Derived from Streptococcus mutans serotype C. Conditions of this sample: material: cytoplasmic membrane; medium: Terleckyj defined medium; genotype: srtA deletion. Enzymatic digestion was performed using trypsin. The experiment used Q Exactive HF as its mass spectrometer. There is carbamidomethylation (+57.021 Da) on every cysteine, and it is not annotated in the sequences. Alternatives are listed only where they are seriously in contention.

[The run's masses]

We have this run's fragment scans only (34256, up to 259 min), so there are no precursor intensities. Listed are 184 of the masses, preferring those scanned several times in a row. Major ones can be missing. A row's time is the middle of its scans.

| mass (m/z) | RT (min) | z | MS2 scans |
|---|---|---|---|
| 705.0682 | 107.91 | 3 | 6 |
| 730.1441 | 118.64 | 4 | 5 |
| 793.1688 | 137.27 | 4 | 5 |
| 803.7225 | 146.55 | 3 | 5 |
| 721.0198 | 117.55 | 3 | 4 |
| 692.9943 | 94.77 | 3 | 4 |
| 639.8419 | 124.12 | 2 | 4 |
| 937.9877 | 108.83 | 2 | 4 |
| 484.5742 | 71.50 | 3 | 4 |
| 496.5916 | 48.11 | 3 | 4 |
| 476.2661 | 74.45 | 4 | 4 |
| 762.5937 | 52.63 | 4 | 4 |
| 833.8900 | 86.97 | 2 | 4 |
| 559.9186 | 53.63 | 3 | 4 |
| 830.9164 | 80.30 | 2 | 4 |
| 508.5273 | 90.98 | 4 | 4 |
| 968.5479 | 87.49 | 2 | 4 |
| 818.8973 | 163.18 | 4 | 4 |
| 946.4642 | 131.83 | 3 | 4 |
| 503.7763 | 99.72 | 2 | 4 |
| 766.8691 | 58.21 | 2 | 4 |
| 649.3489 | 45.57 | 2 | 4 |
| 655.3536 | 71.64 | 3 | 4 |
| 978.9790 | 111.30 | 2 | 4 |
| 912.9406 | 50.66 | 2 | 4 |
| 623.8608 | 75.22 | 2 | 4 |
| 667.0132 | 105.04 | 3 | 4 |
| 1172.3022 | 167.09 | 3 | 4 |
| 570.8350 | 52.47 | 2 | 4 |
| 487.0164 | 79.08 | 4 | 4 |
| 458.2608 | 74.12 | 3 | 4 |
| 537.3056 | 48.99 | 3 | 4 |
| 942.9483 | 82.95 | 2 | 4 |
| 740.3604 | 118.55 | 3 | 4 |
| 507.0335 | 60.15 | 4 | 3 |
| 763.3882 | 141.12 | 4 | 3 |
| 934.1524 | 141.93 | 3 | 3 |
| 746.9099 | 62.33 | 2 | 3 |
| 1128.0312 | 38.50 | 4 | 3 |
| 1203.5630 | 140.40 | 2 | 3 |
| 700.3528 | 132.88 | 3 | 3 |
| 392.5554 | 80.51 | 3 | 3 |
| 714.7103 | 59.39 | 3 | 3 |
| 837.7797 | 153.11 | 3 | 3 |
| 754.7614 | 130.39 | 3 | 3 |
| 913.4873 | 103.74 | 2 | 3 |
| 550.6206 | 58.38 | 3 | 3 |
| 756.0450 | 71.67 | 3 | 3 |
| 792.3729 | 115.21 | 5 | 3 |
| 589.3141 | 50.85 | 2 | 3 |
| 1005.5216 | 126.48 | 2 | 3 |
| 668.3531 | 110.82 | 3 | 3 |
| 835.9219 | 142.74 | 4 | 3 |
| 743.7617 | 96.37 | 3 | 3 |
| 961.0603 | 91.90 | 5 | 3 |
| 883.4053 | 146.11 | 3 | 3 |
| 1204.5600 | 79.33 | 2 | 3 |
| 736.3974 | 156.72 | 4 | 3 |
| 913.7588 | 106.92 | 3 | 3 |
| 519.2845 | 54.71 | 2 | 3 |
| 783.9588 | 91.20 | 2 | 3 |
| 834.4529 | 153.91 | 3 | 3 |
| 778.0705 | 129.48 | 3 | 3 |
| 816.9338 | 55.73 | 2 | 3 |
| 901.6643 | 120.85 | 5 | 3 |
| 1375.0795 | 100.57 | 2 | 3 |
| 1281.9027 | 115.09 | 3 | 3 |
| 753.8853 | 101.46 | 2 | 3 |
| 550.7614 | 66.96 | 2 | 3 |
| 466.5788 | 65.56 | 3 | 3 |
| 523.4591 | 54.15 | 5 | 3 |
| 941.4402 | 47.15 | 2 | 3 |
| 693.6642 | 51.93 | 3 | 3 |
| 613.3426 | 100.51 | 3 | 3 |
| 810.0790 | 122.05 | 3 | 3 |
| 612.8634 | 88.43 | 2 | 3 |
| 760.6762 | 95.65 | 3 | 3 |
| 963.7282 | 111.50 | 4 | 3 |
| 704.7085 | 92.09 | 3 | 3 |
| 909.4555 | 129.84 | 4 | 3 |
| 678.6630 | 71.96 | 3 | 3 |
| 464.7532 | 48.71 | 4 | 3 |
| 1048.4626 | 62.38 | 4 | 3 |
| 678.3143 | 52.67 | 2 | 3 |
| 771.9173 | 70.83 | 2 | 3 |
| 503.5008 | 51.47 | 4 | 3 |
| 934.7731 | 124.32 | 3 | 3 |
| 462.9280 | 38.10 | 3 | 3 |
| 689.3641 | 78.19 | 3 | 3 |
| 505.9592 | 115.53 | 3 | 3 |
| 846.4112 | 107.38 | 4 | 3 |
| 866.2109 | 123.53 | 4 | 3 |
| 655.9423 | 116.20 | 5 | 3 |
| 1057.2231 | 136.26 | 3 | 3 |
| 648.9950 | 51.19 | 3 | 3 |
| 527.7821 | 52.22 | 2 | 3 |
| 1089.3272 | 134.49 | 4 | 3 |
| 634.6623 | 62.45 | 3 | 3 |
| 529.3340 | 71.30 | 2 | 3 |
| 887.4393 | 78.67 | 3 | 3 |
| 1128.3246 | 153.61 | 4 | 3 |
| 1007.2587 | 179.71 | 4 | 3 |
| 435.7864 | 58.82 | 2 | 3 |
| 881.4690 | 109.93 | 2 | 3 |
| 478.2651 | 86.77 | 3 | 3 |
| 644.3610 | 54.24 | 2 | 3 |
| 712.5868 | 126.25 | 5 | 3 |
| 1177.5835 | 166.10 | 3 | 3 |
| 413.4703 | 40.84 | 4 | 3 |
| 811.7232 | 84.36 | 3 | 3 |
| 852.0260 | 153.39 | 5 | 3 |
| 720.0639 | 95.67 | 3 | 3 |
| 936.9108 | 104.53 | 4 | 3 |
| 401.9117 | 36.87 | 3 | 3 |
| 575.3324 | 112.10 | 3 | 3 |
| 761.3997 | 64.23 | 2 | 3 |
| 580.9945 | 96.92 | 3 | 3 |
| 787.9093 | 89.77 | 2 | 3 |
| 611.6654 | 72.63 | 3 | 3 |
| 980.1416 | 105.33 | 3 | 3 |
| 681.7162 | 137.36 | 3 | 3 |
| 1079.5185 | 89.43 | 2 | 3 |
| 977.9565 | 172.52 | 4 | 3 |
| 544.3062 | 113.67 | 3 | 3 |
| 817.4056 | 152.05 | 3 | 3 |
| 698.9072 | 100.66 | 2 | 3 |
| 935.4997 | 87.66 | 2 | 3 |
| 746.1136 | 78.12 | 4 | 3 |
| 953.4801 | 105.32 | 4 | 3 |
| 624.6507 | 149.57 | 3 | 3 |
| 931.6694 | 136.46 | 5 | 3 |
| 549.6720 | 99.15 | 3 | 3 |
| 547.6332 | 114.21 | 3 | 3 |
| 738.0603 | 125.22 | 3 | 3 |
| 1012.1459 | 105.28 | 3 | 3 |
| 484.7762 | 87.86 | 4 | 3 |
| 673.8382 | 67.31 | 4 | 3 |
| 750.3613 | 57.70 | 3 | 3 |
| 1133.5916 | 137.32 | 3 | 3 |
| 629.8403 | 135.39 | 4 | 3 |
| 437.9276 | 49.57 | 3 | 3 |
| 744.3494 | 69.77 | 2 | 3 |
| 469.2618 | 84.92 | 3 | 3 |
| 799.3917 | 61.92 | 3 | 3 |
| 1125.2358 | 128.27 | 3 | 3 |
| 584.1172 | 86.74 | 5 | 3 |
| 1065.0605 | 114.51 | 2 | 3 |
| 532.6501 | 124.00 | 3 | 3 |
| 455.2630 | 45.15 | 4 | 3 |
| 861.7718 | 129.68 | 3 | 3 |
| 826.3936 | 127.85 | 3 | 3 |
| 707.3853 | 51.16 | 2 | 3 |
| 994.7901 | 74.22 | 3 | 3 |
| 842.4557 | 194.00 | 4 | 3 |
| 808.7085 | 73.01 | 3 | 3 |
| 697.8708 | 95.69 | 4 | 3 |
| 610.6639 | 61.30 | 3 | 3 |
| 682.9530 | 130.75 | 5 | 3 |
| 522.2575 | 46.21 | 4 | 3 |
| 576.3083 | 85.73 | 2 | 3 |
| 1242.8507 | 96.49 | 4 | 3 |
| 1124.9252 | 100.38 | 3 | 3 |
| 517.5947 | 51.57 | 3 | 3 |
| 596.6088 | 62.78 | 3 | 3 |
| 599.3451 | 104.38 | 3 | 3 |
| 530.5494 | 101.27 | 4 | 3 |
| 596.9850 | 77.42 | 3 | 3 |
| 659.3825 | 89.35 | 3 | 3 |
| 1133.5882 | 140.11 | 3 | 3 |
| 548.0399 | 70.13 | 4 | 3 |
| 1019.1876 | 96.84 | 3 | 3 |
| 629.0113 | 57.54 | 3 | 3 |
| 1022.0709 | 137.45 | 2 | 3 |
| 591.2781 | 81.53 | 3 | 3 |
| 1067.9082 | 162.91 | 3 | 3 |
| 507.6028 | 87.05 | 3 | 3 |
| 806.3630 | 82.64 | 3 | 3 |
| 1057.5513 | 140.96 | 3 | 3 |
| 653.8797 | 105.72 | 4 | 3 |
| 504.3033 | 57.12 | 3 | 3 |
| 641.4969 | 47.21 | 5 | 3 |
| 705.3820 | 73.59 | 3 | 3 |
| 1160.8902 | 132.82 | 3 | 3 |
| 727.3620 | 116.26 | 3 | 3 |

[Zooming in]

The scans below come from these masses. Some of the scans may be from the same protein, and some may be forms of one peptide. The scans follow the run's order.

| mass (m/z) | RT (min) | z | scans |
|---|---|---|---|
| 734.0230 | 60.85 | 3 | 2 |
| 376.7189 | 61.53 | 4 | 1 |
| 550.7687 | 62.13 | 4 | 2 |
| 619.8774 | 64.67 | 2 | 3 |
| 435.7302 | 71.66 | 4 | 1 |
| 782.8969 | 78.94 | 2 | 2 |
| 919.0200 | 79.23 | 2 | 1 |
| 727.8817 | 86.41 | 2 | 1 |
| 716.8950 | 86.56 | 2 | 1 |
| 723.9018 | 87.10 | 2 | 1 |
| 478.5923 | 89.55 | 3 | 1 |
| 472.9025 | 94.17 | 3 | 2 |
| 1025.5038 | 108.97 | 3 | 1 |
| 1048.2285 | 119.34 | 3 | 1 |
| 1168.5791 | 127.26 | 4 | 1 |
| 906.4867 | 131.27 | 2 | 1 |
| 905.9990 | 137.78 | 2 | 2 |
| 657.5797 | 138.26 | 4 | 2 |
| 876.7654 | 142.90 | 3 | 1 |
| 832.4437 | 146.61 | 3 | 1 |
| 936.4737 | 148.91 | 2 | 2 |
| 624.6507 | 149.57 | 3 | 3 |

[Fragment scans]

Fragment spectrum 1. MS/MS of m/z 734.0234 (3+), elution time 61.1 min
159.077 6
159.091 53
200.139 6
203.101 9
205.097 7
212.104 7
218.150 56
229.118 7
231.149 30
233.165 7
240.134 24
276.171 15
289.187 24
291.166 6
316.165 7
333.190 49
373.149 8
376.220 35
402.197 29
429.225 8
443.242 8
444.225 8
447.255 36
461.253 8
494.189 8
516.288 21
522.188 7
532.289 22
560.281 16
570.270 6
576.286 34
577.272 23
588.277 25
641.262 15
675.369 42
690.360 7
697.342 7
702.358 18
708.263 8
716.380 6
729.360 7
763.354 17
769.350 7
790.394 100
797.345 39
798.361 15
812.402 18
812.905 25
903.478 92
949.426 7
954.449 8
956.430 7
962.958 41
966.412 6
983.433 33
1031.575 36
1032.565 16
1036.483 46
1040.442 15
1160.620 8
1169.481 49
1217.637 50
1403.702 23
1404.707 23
Candidates, best first:
* KFGEDGYWGEKLDVEASAAK	99%
Source protein: Pyruvate kinase (pyk, A0AAX1K3G1)
Ions assigned: 218.150 y_2+, 289.187 y_3+, 376.220 y_4+, 447.255 y_5+, 675.369 y_7+, 790.394 y_8+, 903.478 y_9+, 1031.575 y_10+, 516.288 y_10++, 1160.620 y_11+, 1217.637 y_12+, 1403.702 y_13+, 702.358 y_13++, 812.402 y_15++, 962.958 y_18++, 1036.483 y_19++, 276.171 b_2+, 333.190 b_3+, 577.272 b_5+, 797.345 b_7+, 983.433 b_8+, 1040.442 b_9+, 1169.481 b_10+, 763.354 b_13++, 956.430 b_17++, 200.139 y_2-H2O+, 443.242 y_9-H2O++, 954.449 y_18-NH3++, 316.165 b_3-NH3+, 444.225 b_4-H2O+, 966.412 b_8-NH3+, 769.350 a_7+, 159.077 internal AS, 205.097 internal FG, 229.118 internal LD, 373.149 internal WGE, 159.091 imm(W), 812.905 y_15++ 13C, 1404.707 y_13+ 13C

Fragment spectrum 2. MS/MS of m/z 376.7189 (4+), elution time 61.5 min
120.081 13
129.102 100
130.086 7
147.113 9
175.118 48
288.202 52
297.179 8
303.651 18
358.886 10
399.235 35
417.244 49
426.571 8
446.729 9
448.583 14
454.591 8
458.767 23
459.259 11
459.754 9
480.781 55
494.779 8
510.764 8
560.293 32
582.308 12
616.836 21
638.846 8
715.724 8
Candidates, best first: unidentified

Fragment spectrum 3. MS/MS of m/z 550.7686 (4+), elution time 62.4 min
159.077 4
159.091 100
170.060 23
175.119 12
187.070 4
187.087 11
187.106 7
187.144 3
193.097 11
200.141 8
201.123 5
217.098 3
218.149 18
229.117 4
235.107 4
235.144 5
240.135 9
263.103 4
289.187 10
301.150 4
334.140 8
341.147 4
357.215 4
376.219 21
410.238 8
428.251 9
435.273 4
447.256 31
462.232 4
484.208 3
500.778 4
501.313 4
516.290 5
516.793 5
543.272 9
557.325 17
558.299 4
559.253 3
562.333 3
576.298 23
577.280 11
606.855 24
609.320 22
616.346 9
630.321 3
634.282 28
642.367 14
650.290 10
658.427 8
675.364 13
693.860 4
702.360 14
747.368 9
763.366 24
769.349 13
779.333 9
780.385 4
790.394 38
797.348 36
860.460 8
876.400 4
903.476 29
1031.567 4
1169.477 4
Same neutral mass as scan 1, in a different charge state. Recurring here: that scan's y_4+, y_5+, y_7+, y_8+, y_9+, y_10+, y_10++ and y_13++.
Candidates, best first:
* KFGEDGYWGEKLDVEASAAK	99%
Source protein: Pyruvate kinase (pyk, A0AAX1K3G1)
Ions assigned: 218.149 y_2+, 289.187 y_3+, 376.219 y_4+, 447.256 y_5+, 576.298 y_6+, 675.364 y_7+, 790.394 y_8+, 903.476 y_9+, 1031.567 y_10+, 516.290 y_10++, 609.320 y_12++, 702.360 y_13++, 462.232 b_4+, 634.282 b_6+, 797.348 b_7+, 1169.477 b_10+, 200.141 y_2-H2O+, 201.123 y_2-NH3+, 559.253 b_5-H2O+, 779.333 b_7-H2O+, 769.349 a_7+, 159.077 internal AS, 187.070 internal GE, 229.117 internal LD, 301.150 internal ASAA, 334.140 internal FGE, 357.215 internal KLD, 428.251 internal GEKL, 159.091 imm(W), 516.793 y_10++ 13C

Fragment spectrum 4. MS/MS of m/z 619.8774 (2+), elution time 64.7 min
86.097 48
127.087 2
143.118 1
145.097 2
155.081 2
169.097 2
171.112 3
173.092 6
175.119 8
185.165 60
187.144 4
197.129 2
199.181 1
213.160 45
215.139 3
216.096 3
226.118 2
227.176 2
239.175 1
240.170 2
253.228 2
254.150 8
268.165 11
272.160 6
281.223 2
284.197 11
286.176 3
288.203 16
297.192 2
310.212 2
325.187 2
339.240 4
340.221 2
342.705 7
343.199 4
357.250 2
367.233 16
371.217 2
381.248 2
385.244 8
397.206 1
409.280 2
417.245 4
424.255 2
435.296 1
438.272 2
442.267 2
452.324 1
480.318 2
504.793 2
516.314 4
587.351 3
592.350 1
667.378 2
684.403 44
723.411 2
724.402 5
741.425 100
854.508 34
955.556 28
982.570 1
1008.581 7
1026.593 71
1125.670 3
Candidates, best first:
* IVATLGPAVEIR	99%
Source protein: Pyruvate kinase (pyk, A0AAX1K3G1)
Ions assigned: 175.119 y_1+, 288.203 y_2+, 417.245 y_3+, 516.314 y_4+, 587.351 y_5+, 684.403 y_6+, 342.705 y_6++, 741.425 y_7+, 371.217 y_7++, 854.508 y_8+, 955.556 y_9+, 1026.593 y_10+, 1125.670 y_11+, 213.160 b_2+, 284.197 b_3+, 385.244 b_4+, 667.378 y_6-NH3+, 723.411 y_7-H2O+, 724.402 y_7-NH3+, 1008.581 y_10-H2O+, 504.793 y_10-H2O++, 367.233 b_4-H2O+, 480.318 b_5-H2O+, 185.165 a_2+, 357.250 a_4+, 127.087 internal GP-CO, 143.118 internal VA-CO, 145.097 internal AT-CO, 155.081 internal GP, 169.097 internal PA, 171.112 internal VA, 173.092 internal AT, 187.144 internal TL-CO, 197.129 internal TL-H2O, 215.139 internal TL, 226.118 internal GPA, 254.150 internal VAT-H2O, 268.165 internal LGP, 272.160 internal VAT, 286.176 internal ATL, 325.187 internal GPAV, 343.199 internal ATLG, 397.206 internal PAVE, 86.097 imm(L/I)

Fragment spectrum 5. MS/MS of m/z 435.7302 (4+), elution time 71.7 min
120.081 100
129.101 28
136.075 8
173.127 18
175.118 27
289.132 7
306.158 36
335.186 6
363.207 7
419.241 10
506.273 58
Candidates, best first:
* DKETDKVLGTFSLMR	90%
Source protein: GNAT family N-acetyltransferase (IGS65_003880, A0AAX1K5E1)
Ions assigned: 175.118 y_1+, 306.158 y_2+, 419.241 y_3+, 506.273 y_4+, 289.132 y_2-NH3+, 120.081 imm(F)

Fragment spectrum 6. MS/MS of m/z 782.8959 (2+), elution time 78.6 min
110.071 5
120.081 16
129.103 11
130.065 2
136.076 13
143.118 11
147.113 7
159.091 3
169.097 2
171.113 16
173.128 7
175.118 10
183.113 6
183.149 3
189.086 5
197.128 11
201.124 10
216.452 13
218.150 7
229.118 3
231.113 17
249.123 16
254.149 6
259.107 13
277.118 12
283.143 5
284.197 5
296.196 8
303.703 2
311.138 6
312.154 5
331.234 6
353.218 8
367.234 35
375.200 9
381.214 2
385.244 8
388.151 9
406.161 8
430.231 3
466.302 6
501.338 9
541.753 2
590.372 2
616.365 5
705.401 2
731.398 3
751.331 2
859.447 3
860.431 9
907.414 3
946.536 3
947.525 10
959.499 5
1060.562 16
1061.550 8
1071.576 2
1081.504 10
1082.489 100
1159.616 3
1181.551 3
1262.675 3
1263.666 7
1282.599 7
Candidates, best first:
* EFEVTVEN[Deamidated]DGIIAK	99%
Source protein: Pyruvate kinase (pyk, A0AAX1K3G1)
Ions assigned: 147.113 y_1+, 218.150 y_2+, 331.234 y_3+, 501.338 y_5+, 616.365 y_6+, 731.398 y_7+, 860.431 y_8+, 959.499 y_9+, 1060.562 y_10+, 1159.616 y_11+, 277.118 b_2+, 406.161 b_3+, 129.103 y_1-H2O+, 201.124 y_2-NH3+, 259.107 b_2-H2O+, 388.151 b_3-H2O+, 249.123 a_2+, 284.197 internal GII, 120.081 imm(F)

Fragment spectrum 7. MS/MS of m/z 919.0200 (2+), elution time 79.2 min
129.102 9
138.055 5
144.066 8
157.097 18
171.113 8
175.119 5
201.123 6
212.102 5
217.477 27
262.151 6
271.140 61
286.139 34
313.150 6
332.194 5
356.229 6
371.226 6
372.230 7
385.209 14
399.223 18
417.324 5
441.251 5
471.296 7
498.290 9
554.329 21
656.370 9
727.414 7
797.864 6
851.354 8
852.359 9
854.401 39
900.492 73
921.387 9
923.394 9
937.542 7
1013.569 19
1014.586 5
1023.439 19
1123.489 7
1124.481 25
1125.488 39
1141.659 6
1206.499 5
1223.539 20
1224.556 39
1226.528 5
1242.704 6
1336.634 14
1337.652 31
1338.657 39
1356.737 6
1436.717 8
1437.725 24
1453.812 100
Candidates, best first:
* GVNIPNTKIPFPALAER	99%
Source protein: Pyruvate kinase (pyk, A0AAX1K3G1)
Ions assigned: 175.119 y_1+, 656.370 y_6+, 900.492 y_8+, 1013.569 y_9+, 1141.659 y_10+, 1242.704 y_11+, 1356.737 y_12+, 1453.812 y_13+, 727.414 y_13++, 157.097 b_2+, 271.140 b_3+, 937.542 b_9+, 498.290 y_9-H2O++, 129.102 a_2+, 313.150 internal PNT, 385.209 internal ALAE, 554.329 internal PNTKI

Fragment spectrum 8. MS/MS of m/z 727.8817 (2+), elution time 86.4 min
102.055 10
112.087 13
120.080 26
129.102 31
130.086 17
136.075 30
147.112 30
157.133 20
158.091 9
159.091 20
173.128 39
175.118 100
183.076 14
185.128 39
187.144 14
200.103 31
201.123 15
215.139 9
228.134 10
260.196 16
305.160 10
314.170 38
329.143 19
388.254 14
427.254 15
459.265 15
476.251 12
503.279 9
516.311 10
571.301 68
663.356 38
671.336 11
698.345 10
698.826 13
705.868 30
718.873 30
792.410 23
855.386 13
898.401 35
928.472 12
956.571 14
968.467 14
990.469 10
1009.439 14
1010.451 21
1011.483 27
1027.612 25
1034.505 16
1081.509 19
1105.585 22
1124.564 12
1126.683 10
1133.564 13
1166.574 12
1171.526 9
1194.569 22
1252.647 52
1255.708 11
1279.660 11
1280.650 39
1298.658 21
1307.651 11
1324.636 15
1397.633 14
Candidates, best first: unknown

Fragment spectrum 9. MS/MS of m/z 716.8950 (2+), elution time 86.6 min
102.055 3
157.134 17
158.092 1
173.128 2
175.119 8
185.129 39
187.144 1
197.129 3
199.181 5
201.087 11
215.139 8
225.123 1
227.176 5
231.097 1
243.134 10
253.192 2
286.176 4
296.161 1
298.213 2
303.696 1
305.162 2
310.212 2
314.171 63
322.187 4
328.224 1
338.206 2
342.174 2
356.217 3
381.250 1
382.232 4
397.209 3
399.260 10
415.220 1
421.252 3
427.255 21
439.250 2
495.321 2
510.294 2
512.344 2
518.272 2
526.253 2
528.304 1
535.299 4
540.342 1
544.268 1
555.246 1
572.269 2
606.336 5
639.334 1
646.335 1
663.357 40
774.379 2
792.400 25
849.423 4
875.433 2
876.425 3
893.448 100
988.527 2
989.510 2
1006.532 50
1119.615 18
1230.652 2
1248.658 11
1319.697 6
Candidates, best first:
* IAELITEGANVFR	99%
Source protein: Pyruvate kinase (pyk, A0AAX1K3G1)
Ions assigned: 175.119 y_1+, 322.187 y_2+, 421.252 y_3+, 535.299 y_4+, 606.336 y_5+, 663.357 y_6+, 792.400 y_7+, 893.448 y_8+, 1006.532 y_9+, 1119.615 y_10+, 1248.658 y_11+, 1319.697 y_12+, 185.129 b_2+, 314.171 b_3+, 427.255 b_4+, 540.342 b_5+, 158.092 y_1-NH3+, 305.162 y_2-NH3+, 518.272 y_4-NH3+, 646.335 y_6-NH3+, 875.433 y_8-H2O+, 876.425 y_8-NH3+, 988.527 y_9-H2O+, 989.510 y_9-NH3+, 1230.652 y_11-H2O+, 296.161 b_3-H2O+, 157.134 a_2+, 286.176 a_3+, 399.260 a_4+, 512.344 a_5+, 187.144 internal IT-CO, 197.129 internal IT-H2O, 199.181 internal LI-CO, 201.087 internal AE, 215.139 internal IT, 225.123 internal EL-H2O, 227.176 internal LI, 231.097 internal TE, 243.134 internal EL, 310.212 internal LIT-H2O, 328.224 internal LIT, 338.206 internal ELI-H2O, 356.217 internal ELI, 102.055 imm(E)

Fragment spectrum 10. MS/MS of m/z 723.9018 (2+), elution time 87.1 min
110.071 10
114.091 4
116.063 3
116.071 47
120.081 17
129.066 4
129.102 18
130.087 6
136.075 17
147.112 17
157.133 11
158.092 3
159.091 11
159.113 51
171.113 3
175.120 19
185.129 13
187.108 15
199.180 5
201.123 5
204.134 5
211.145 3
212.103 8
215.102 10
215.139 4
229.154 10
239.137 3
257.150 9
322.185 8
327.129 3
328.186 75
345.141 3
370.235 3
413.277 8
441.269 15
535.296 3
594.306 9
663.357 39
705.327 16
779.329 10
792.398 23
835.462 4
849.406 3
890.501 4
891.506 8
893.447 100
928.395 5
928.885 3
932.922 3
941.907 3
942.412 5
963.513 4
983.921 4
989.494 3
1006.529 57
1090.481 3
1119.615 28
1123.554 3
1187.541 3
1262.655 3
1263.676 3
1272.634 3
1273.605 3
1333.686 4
Compared with scan 9, this peptide measures about 14.01 Da heavier. Shared peaks include that scan's y_1+, y_2+, y_4+, y_6+, y_7+, y_8+, y_9+ and y_10+. Shifted by that mass: that scan's b_3+ to 328.186, b_4+ to 441.269, y_11+ to 1262.655.
Candidates, best first:
* IAE[Methyl]LITEGANVFR	90%
Source protein: Pyruvate kinase (pyk, A0AAX1K3G1)
Ions assigned: 175.120 y_1+, 322.185 y_2+, 535.296 y_4+, 663.357 y_6+, 792.398 y_7+, 893.447 y_8+, 1006.529 y_9+, 1119.615 y_10+, 1262.655 y_11+, 185.129 b_2+, 328.186 b_3+, 441.269 b_4+, 158.092 y_1-NH3+, 989.494 y_9-NH3+, 157.133 a_2+, 413.277 a_4+, 129.066 internal GA, 187.108 internal AE[Methyl]-CO, 215.102 internal AE[Methyl], 215.139 internal IT, 229.154 internal E[Methyl]L-CO, 239.137 internal E[Methyl]L-H2O, 257.150 internal E[Methyl]L, 370.235 internal E[Methyl]LI, 120.081 imm(F)

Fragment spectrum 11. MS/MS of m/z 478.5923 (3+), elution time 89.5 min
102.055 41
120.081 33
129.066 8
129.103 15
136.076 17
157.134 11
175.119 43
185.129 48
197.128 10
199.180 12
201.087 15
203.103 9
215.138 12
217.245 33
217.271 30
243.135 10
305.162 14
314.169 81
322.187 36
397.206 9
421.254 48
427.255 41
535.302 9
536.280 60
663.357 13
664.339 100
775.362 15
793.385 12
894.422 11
Compared with scan 9, this peptide measures about 0.98 Da heavier. Recurring here: scan 9's b_2+, b_3+, b_4+, y_1+, y_2+ and y_3+. Shifted by that mass: scan 9's y_4+ to 536.280, y_6+ to 664.339, y_7+ to 793.385, y_8+ to 894.422.
Candidates, best first:
* IAELITEGAN[Deamidated]VFR	99%
Source protein: Pyruvate kinase (pyk, A0AAX1K3G1)
Ions assigned: 175.119 y_1+, 322.187 y_2+, 421.254 y_3+, 536.280 y_4+, 664.339 y_6+, 793.385 y_7+, 894.422 y_8+, 185.129 b_2+, 314.169 b_3+, 427.255 b_4+, 305.162 y_2-NH3+, 775.362 y_7-H2O+, 157.134 a_2+, 129.066 internal GA, 197.128 internal IT-H2O, 201.087 internal AE, 215.138 internal IT, 243.135 internal EL, 102.055 imm(E), 120.081 imm(F)

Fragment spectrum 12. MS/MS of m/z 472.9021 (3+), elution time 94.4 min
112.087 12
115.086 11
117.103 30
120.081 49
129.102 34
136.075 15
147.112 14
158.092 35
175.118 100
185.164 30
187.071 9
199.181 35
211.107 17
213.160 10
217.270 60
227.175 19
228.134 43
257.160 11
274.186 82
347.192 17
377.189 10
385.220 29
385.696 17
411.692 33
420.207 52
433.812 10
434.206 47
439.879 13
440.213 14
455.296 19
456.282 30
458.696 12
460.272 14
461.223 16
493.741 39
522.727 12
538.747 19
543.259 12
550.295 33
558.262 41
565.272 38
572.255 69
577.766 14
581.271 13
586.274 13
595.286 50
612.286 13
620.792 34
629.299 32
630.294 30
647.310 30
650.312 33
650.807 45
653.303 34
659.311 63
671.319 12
Candidates, best first:
* VQLIGFGNFEVR and a calcium ion in place of two protons (+37.947 Da), position not fixed by the fragments	40%
Source protein: DNA-binding protein HU (hup, Q9XB21), if the peptide is right
Ions assigned: 175.118 y_1+, 274.186 y_2+, 538.747 y_9++, 595.286 y_10++, 659.311 y_11++, 439.879 y_11+++, 228.134 b_2+, 158.092 y_1-NH3+, 257.160 y_2-NH3+, 586.274 y_10-H2O++, 650.312 y_11-H2O++, 650.807 y_11-NH3++, 211.107 b_2-NH3+, 112.087 imm(R-NH3), 120.081 imm(F), 440.213 y_11+++ 13C

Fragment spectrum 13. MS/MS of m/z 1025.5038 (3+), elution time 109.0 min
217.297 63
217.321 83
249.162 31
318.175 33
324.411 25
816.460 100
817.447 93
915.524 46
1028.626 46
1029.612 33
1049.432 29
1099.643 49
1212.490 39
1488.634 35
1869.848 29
Candidates, best first:
* GLRLMKDVWWDFDSQPHM[Oxidation]LVAGGTGGGK	30%
* GLRLM[Oxidation]KDVWWDFDSQPHMLVAGGTGGGK	30%
The doubt is over which residue is modified.
Source protein: Transposon protein possible DNA segregation ATPase (SMU_208c, Q8DW67), if the peptide is right
Ions assigned, assuming the first: 318.175 y_4+, 816.460 y_10+

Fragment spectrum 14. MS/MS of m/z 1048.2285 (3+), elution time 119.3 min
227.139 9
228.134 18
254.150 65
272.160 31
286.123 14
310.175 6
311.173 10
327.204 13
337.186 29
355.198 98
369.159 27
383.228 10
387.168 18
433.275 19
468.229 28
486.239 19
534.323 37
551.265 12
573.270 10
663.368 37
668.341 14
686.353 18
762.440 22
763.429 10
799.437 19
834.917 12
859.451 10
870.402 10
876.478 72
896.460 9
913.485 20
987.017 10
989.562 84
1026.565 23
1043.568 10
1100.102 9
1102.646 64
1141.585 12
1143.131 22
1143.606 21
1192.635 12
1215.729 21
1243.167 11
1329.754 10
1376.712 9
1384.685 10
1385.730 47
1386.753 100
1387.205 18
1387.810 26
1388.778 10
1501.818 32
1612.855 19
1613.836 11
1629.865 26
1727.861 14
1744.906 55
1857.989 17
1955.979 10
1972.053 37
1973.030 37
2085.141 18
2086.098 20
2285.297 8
Candidates, best first:
* GLTTPGMTVSLLNIDQDGNLLLNVETGTKK	99%
Source protein: DUF6287 domain-containing protein (Q53UB4)
Ions assigned: 433.275 y_4+, 534.323 y_5+, 663.368 y_6+, 762.440 y_7+, 876.478 y_8+, 989.562 y_9+, 1102.646 y_10+, 1215.729 y_11+, 1329.754 y_12+, 1501.818 y_14+, 1629.865 y_15+, 1744.906 y_16+, 1857.989 y_17+, 1972.053 y_18+, 2085.141 y_19+, 1143.131 y_21++, 1192.635 y_22++, 1243.167 y_23++, 1385.730 y_26++, 272.160 b_3+, 859.451 y_8-NH3+, 1612.855 y_15-NH3+, 1727.861 y_16-NH3+, 1376.712 y_26-H2O++, 254.150 b_3-H2O+, 355.198 b_4-H2O+, 228.134 internal LN, 286.123 internal PGM, 327.204 internal LNV, 387.168 internal TPGM, 486.239 internal PGMTV, 573.270 internal PGMTVS

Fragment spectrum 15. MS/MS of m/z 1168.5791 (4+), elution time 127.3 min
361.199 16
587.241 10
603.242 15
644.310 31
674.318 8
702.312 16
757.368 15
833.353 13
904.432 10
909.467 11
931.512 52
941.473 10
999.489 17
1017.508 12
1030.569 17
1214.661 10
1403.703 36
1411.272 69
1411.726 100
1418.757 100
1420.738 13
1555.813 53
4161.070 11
Candidates, best first: none found

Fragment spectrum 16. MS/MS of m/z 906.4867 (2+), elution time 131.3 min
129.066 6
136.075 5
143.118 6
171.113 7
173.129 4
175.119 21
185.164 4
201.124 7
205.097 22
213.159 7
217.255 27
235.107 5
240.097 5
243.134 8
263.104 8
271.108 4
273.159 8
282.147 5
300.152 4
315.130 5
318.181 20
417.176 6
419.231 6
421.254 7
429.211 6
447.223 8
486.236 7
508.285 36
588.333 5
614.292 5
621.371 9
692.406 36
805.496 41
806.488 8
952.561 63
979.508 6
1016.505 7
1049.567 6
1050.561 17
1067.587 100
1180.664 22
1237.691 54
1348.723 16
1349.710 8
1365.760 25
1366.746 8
Candidates, best first:
* FGLEQGLN[Deamidated]FIAISFVR	99%
Source protein: Pyruvate kinase (pyk, A0AAX1K3G1)
Ions assigned: 175.119 y_1+, 421.254 y_3+, 508.285 y_4+, 621.371 y_5+, 692.406 y_6+, 805.496 y_7+, 952.561 y_8+, 1067.587 y_9+, 1180.664 y_10+, 1237.691 y_11+, 1365.760 y_12+, 205.097 b_2+, 318.181 b_3+, 447.223 b_4+, 1049.567 y_9-H2O+, 1050.561 y_9-NH3+, 1348.723 y_12-NH3+, 429.211 b_4-H2O+, 614.292 b_6-H2O+, 419.231 a_4+, 143.118 internal GL-CO, 171.113 internal GL, 173.129 internal IS-CO, 201.124 internal IS, 235.107 internal SF, 243.134 internal LE, 263.104 internal N[Deamidated]F, 315.130 internal EQG

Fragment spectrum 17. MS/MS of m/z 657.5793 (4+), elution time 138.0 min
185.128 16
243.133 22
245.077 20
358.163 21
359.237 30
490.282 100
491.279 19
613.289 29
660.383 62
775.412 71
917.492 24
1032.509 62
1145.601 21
Candidates, best first:
* IENQQGIDNIDEIIDAADGIMIAR	90%
Source protein: Pyruvate kinase (pyk, A0AAX1K3G1)
Ions assigned: 359.237 y_3+, 490.282 y_4+, 660.383 y_6+, 775.412 y_7+, 917.492 y_9+, 1032.509 y_10+, 1145.601 y_11+, 243.133 b_2+, 613.289 b_5+, 185.128 internal IA, 245.077 internal DE

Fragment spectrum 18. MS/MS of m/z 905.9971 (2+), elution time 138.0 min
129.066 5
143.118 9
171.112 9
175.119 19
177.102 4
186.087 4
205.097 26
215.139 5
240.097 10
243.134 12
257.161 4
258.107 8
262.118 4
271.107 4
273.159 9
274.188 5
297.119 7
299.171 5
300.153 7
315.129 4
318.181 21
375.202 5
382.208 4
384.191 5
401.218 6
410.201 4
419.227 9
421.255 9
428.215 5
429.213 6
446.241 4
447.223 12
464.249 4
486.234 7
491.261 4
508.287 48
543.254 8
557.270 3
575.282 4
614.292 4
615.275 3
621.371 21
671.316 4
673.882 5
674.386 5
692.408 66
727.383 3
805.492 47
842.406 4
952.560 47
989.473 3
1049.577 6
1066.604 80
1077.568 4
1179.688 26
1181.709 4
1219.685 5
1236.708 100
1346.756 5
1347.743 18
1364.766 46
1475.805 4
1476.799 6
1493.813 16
Relative to scan 16, this peptide measures about 0.98 Da lighter. Recurring here: scan 16's b_4+, y_1+, y_3+, y_4+, y_5+, y_6+, y_7+ and y_8+. Moved by the same mass: that scan's y_9+ to 1066.604, y_10+ to 1179.688, y_11+ to 1236.708, y_12+ to 1364.766.
Candidates, best first:
* FGLEQGLNFIAISFVR	99%
Source protein: Pyruvate kinase (pyk, A0AAX1K3G1)
Ions assigned: 175.119 y_1+, 274.188 y_2+, 421.255 y_3+, 508.287 y_4+, 621.371 y_5+, 692.408 y_6+, 805.492 y_7+, 952.560 y_8+, 1066.604 y_9+, 1179.688 y_10+, 1236.708 y_11+, 1364.766 y_12+, 1493.813 y_13+, 205.097 b_2+, 318.181 b_3+, 447.223 b_4+, 575.282 b_5+, 257.161 y_2-NH3+, 491.261 y_4-NH3+, 1049.577 y_9-NH3+, 1219.685 y_11-NH3+, 1346.756 y_12-H2O+, 1347.743 y_12-NH3+, 673.882 y_12-H2O++, 1475.805 y_13-H2O+, 429.213 b_4-H2O+, 557.270 b_5-H2O+, 614.292 b_6-H2O+, 615.275 b_6-NH3+, 727.383 b_7-H2O+, 842.406 b_8-NH3+, 989.473 b_9-NH3+, 177.102 a_2+, 419.227 a_4+, 143.118 internal GL-CO, 171.112 internal GL, 186.087 internal QG, 215.139 internal LE-CO, 240.097 internal EQ-H2O, 243.134 internal LE, 258.107 internal EQ, 262.118 internal NF, 297.119 internal EQG-H2O, 299.171 internal QGL, 300.153 internal GLE, 315.129 internal EQG, 375.202 internal LNF, 428.215 internal GLEQ, 446.241 internal NFIA, 674.386 y_12-H2O++ 13C, 1476.799 y_13-H2O+ 13C

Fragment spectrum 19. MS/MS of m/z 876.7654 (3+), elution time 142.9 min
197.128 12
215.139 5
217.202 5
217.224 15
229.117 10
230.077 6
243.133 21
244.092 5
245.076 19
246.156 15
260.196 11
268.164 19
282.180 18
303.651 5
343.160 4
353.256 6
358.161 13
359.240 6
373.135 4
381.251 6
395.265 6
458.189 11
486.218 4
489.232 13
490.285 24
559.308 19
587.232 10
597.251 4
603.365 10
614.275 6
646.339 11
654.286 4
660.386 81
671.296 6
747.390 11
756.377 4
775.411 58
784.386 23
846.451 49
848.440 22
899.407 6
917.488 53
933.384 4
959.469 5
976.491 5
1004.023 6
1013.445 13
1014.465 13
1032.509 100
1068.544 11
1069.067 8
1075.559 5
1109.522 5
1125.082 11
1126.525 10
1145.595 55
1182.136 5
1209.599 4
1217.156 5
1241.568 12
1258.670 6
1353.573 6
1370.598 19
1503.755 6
Compared with scan 17, the neutral mass is about 0.99 Da heavier. The peaks in common include scan 17's b_2+, y_3+, y_4+, y_6+, y_7+, y_9+, y_10+ and y_11+. Shifted by that mass: that scan's b_5+ to 614.275.
Candidates, best first:
* IEN[Deamidated]QQGIDNIDEIIDAADGIMIAR	98%
Source protein: Pyruvate kinase (pyk, A0AAX1K3G1)
Ions assigned: 246.156 y_2+, 359.240 y_3+, 490.285 y_4+, 603.365 y_5+, 660.386 y_6+, 775.411 y_7+, 846.451 y_8+, 917.488 y_9+, 1032.509 y_10+, 1145.595 y_11+, 1258.670 y_12+, 243.133 b_2+, 358.161 b_3+, 486.218 b_4+, 614.275 b_5+, 671.296 b_6+, 784.386 b_7+, 899.407 b_8+, 1013.445 b_9+, 1126.525 b_10+, 1241.568 b_11+, 1370.598 b_12+, 597.251 b_5-NH3+, 1109.522 b_10-NH3+, 1353.573 b_12-NH3+, 215.139 a_2+, 229.117 internal ID, 230.077 internal DN, 244.092 internal N[Deamidated]Q, 245.076 internal EN[Deamidated], 343.160 internal IDN, 373.135 internal EN[Deamidated]Q, 458.189 internal DNID

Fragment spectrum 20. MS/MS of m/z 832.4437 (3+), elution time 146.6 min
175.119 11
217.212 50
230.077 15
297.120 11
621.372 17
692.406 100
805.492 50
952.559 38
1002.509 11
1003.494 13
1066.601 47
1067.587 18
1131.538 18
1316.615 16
Against scan 18, this peptide measures about 684.33 Da heavier. The peaks in common include scan 18's y_1+, y_5+, y_6+, y_7+, y_8+ and y_9+. Shifted by that mass: scan 18's b_3+ to 1002.509 (b_9+ here), b_4+ to 1131.538 (b_10+ here).
Candidates, best first:
* DNADIRFGLEQGLNFIAISFVR	90%
Source protein: Pyruvate kinase (pyk, A0AAX1K3G1)
Ions assigned: 175.119 y_1+, 621.372 y_5+, 692.406 y_6+, 805.492 y_7+, 952.559 y_8+, 1066.601 y_9+, 230.077 b_2+, 1002.509 b_9+, 1131.538 b_10+, 1316.615 b_12+

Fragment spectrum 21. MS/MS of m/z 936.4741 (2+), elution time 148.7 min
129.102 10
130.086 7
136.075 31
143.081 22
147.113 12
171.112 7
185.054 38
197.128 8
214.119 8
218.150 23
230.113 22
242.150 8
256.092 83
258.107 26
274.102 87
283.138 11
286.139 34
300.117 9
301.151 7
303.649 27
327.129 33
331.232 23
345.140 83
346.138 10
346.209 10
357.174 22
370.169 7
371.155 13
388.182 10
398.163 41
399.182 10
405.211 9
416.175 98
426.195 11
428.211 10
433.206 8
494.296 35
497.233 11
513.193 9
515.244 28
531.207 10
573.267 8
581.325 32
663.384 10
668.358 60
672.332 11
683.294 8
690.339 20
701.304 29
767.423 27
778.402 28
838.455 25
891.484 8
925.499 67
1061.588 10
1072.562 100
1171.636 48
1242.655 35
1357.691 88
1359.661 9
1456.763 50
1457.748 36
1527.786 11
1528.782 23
Candidates, best first:
* DSAAAVDAVFSAVSSYLAK	99%
Source protein: DNA-binding protein HU (hup, Q9XB21)
Ions assigned: 147.113 y_1+, 218.150 y_2+, 331.232 y_3+, 494.296 y_4+, 581.325 y_5+, 668.358 y_6+, 767.423 y_7+, 838.455 y_8+, 925.499 y_9+, 1072.562 y_10+, 1171.636 y_11+, 1242.655 y_12+, 1357.691 y_13+, 1456.763 y_14+, 1527.786 y_15+, 274.102 b_3+, 345.140 b_4+, 416.175 b_5+, 515.244 b_6+, 701.304 b_8+, 129.102 y_1-H2O+, 130.086 y_1-NH3+, 185.054 b_2-H2O+, 256.092 b_3-H2O+, 327.129 b_4-H2O+, 398.163 b_5-H2O+, 497.233 b_6-H2O+, 683.294 b_8-H2O+, 388.182 a_5+, 143.081 internal AA, 171.112 internal AV, 214.119 internal AAA, 230.113 internal SAA, 242.150 internal AAV, 286.139 internal AVD, 301.151 internal SAAA, 357.174 internal AAVD, 405.211 internal AVFS, 433.206 internal DAVF, 136.075 imm(Y)

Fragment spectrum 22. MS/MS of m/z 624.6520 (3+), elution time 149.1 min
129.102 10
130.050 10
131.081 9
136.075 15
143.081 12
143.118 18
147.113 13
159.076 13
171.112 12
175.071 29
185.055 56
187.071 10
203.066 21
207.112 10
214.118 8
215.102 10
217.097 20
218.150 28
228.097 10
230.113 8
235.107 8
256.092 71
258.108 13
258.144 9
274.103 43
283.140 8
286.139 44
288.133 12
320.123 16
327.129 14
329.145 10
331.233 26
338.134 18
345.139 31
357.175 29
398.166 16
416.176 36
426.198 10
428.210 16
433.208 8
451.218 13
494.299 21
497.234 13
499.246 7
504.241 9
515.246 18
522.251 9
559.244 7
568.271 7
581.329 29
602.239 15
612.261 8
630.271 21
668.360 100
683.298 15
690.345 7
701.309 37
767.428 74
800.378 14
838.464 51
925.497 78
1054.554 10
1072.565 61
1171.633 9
Same neutral mass as scan 21, at another charge and at about the same time. Recurring here: scan 21's y_4+, y_5+, y_6+, y_7+, y_8+, y_9+, y_10+ and y_11+.
Candidates, best first:
* DSAAAVDAVFSAVSSYLAK	99%
Source protein: DNA-binding protein HU (hup, Q9XB21)
Ions assigned: 147.113 y_1+, 218.150 y_2+, 331.233 y_3+, 494.299 y_4+, 581.329 y_5+, 668.360 y_6+, 767.428 y_7+, 838.464 y_8+, 925.497 y_9+, 1072.565 y_10+, 1171.633 y_11+, 203.066 b_2+, 274.103 b_3+, 345.139 b_4+, 416.176 b_5+, 515.246 b_6+, 630.271 b_7+, 701.309 b_8+, 800.378 b_9+, 129.102 y_1-H2O+, 1054.554 y_10-H2O+, 185.055 b_2-H2O+, 256.092 b_3-H2O+, 327.129 b_4-H2O+, 398.166 b_5-H2O+, 497.234 b_6-H2O+, 612.261 b_7-H2O+, 683.298 b_8-H2O+, 175.071 a_2+, 131.081 internal SA-CO, 143.081 internal AA, 143.118 internal AV-CO, 159.076 internal SA, 171.112 internal AV, 187.071 internal DA, 207.112 internal FS-CO, 214.118 internal AAA, 215.102 internal VD, 217.097 internal FS-H2O, 230.113 internal SAA, 235.107 internal FS, 258.144 internal SAV, 286.139 internal AVD, 320.123 internal SSY-H2O, 338.134 internal SSY, 357.175 internal AAVD, 433.208 internal DAVF, 451.218 internal SSYL, 136.075 imm(Y)

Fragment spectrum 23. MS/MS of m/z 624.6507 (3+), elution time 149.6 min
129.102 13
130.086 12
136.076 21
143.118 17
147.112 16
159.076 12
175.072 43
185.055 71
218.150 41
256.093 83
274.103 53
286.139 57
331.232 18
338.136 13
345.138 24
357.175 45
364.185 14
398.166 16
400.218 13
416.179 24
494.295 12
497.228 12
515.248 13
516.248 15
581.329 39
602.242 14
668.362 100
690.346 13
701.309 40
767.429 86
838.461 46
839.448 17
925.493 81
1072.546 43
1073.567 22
Same neutral mass as scan 21, at another charge. The peaks in common include scan 21's y_3+, y_4+, y_5+, y_6+, y_7+, y_8+, y_9+ and y_10+.
Candidates, best first:
* DSAAAVDAVFSAVSSYLAK	99%
Source protein: DNA-binding protein HU (hup, Q9XB21)
Ions assigned: 147.112 y_1+, 218.150 y_2+, 331.232 y_3+, 494.295 y_4+, 581.329 y_5+, 668.362 y_6+, 767.429 y_7+, 838.461 y_8+, 925.493 y_9+, 1072.546 y_10+, 274.103 b_3+, 345.138 b_4+, 416.179 b_5+, 515.248 b_6+, 701.309 b_8+, 129.102 y_1-H2O+, 130.086 y_1-NH3+, 185.055 b_2-H2O+, 256.093 b_3-H2O+, 398.166 b_5-H2O+, 497.228 b_6-H2O+, 175.072 a_2+, 159.076 internal SA, 286.139 internal AVD, 338.136 internal SSY, 357.175 internal AAVD, 364.185 internal SYL, 136.076 imm(Y)

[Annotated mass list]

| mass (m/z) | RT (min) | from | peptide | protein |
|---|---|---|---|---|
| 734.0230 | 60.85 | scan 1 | KFGEDGYWGEKLDVEASAAK | pyk |
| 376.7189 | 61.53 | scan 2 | not assigned | - |
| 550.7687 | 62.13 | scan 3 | KFGEDGYWGEKLDVEASAAK | pyk |
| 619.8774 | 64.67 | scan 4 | IVATLGPAVEIR | pyk |
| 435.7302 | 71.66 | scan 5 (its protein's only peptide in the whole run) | DKETDKVLGTFSLMR | GNAT family N-acetyltransferase (A0AAX1K5E1) (rests on one peptide) |
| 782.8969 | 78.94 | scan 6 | EFEVTVEN[Deamidated]DGIIAK | pyk |
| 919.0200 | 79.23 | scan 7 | GVNIPNTKIPFPALAER | pyk |
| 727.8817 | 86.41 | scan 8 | not assigned | - |
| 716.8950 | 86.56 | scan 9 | IAELITEGANVFR | pyk |
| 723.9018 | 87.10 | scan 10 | IAE[Methyl]LITEGANVFR | pyk |
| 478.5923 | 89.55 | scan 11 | IAELITEGAN[Deamidated]VFR | pyk |
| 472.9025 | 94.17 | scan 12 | VQLIGFGNFEVR + a calcium ion in place of two protons (+37.947 Da) (site open) (only a guess) | hup, if the peptide is right |
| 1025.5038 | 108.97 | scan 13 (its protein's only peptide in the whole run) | GLRLMKDVWWDFDSQPHM[Oxidation]LVAGGTGGGK (only a guess) | Transposon protein possible DNA segregation ATPase (Q8DW67), if the peptide is right (rests on one peptide) |
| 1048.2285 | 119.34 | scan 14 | GLTTPGMTVSLLNIDQDGNLLLNVETGTKK | DUF6287 domain-containing protein (Q53UB4) |
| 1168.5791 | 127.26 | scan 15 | not assigned | - |
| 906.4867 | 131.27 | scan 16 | FGLEQGLN[Deamidated]FIAISFVR | pyk |
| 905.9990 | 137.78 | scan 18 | FGLEQGLNFIAISFVR | pyk |
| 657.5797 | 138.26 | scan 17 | IENQQGIDNIDEIIDAADGIMIAR | pyk |
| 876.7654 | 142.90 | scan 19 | IEN[Deamidated]QQGIDNIDEIIDAADGIMIAR | pyk |
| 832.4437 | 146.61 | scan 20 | DNADIRFGLEQGLNFIAISFVR | pyk |
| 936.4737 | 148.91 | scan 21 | DSAAAVDAVFSAVSSYLAK | hup |
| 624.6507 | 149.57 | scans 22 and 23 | DSAAAVDAVFSAVSSYLAK | hup |

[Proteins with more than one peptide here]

- Scans 1, 3, 4, 6, 7, 9, 10, 11, 16, 17, 18, 19 and 20: 8 peptides of Pyruvate kinase (pyk, A0AAX1K3G1). These scans cover residues 7-18, 22-54, 169-182, 185-223 and 249-272 of its 500 residues.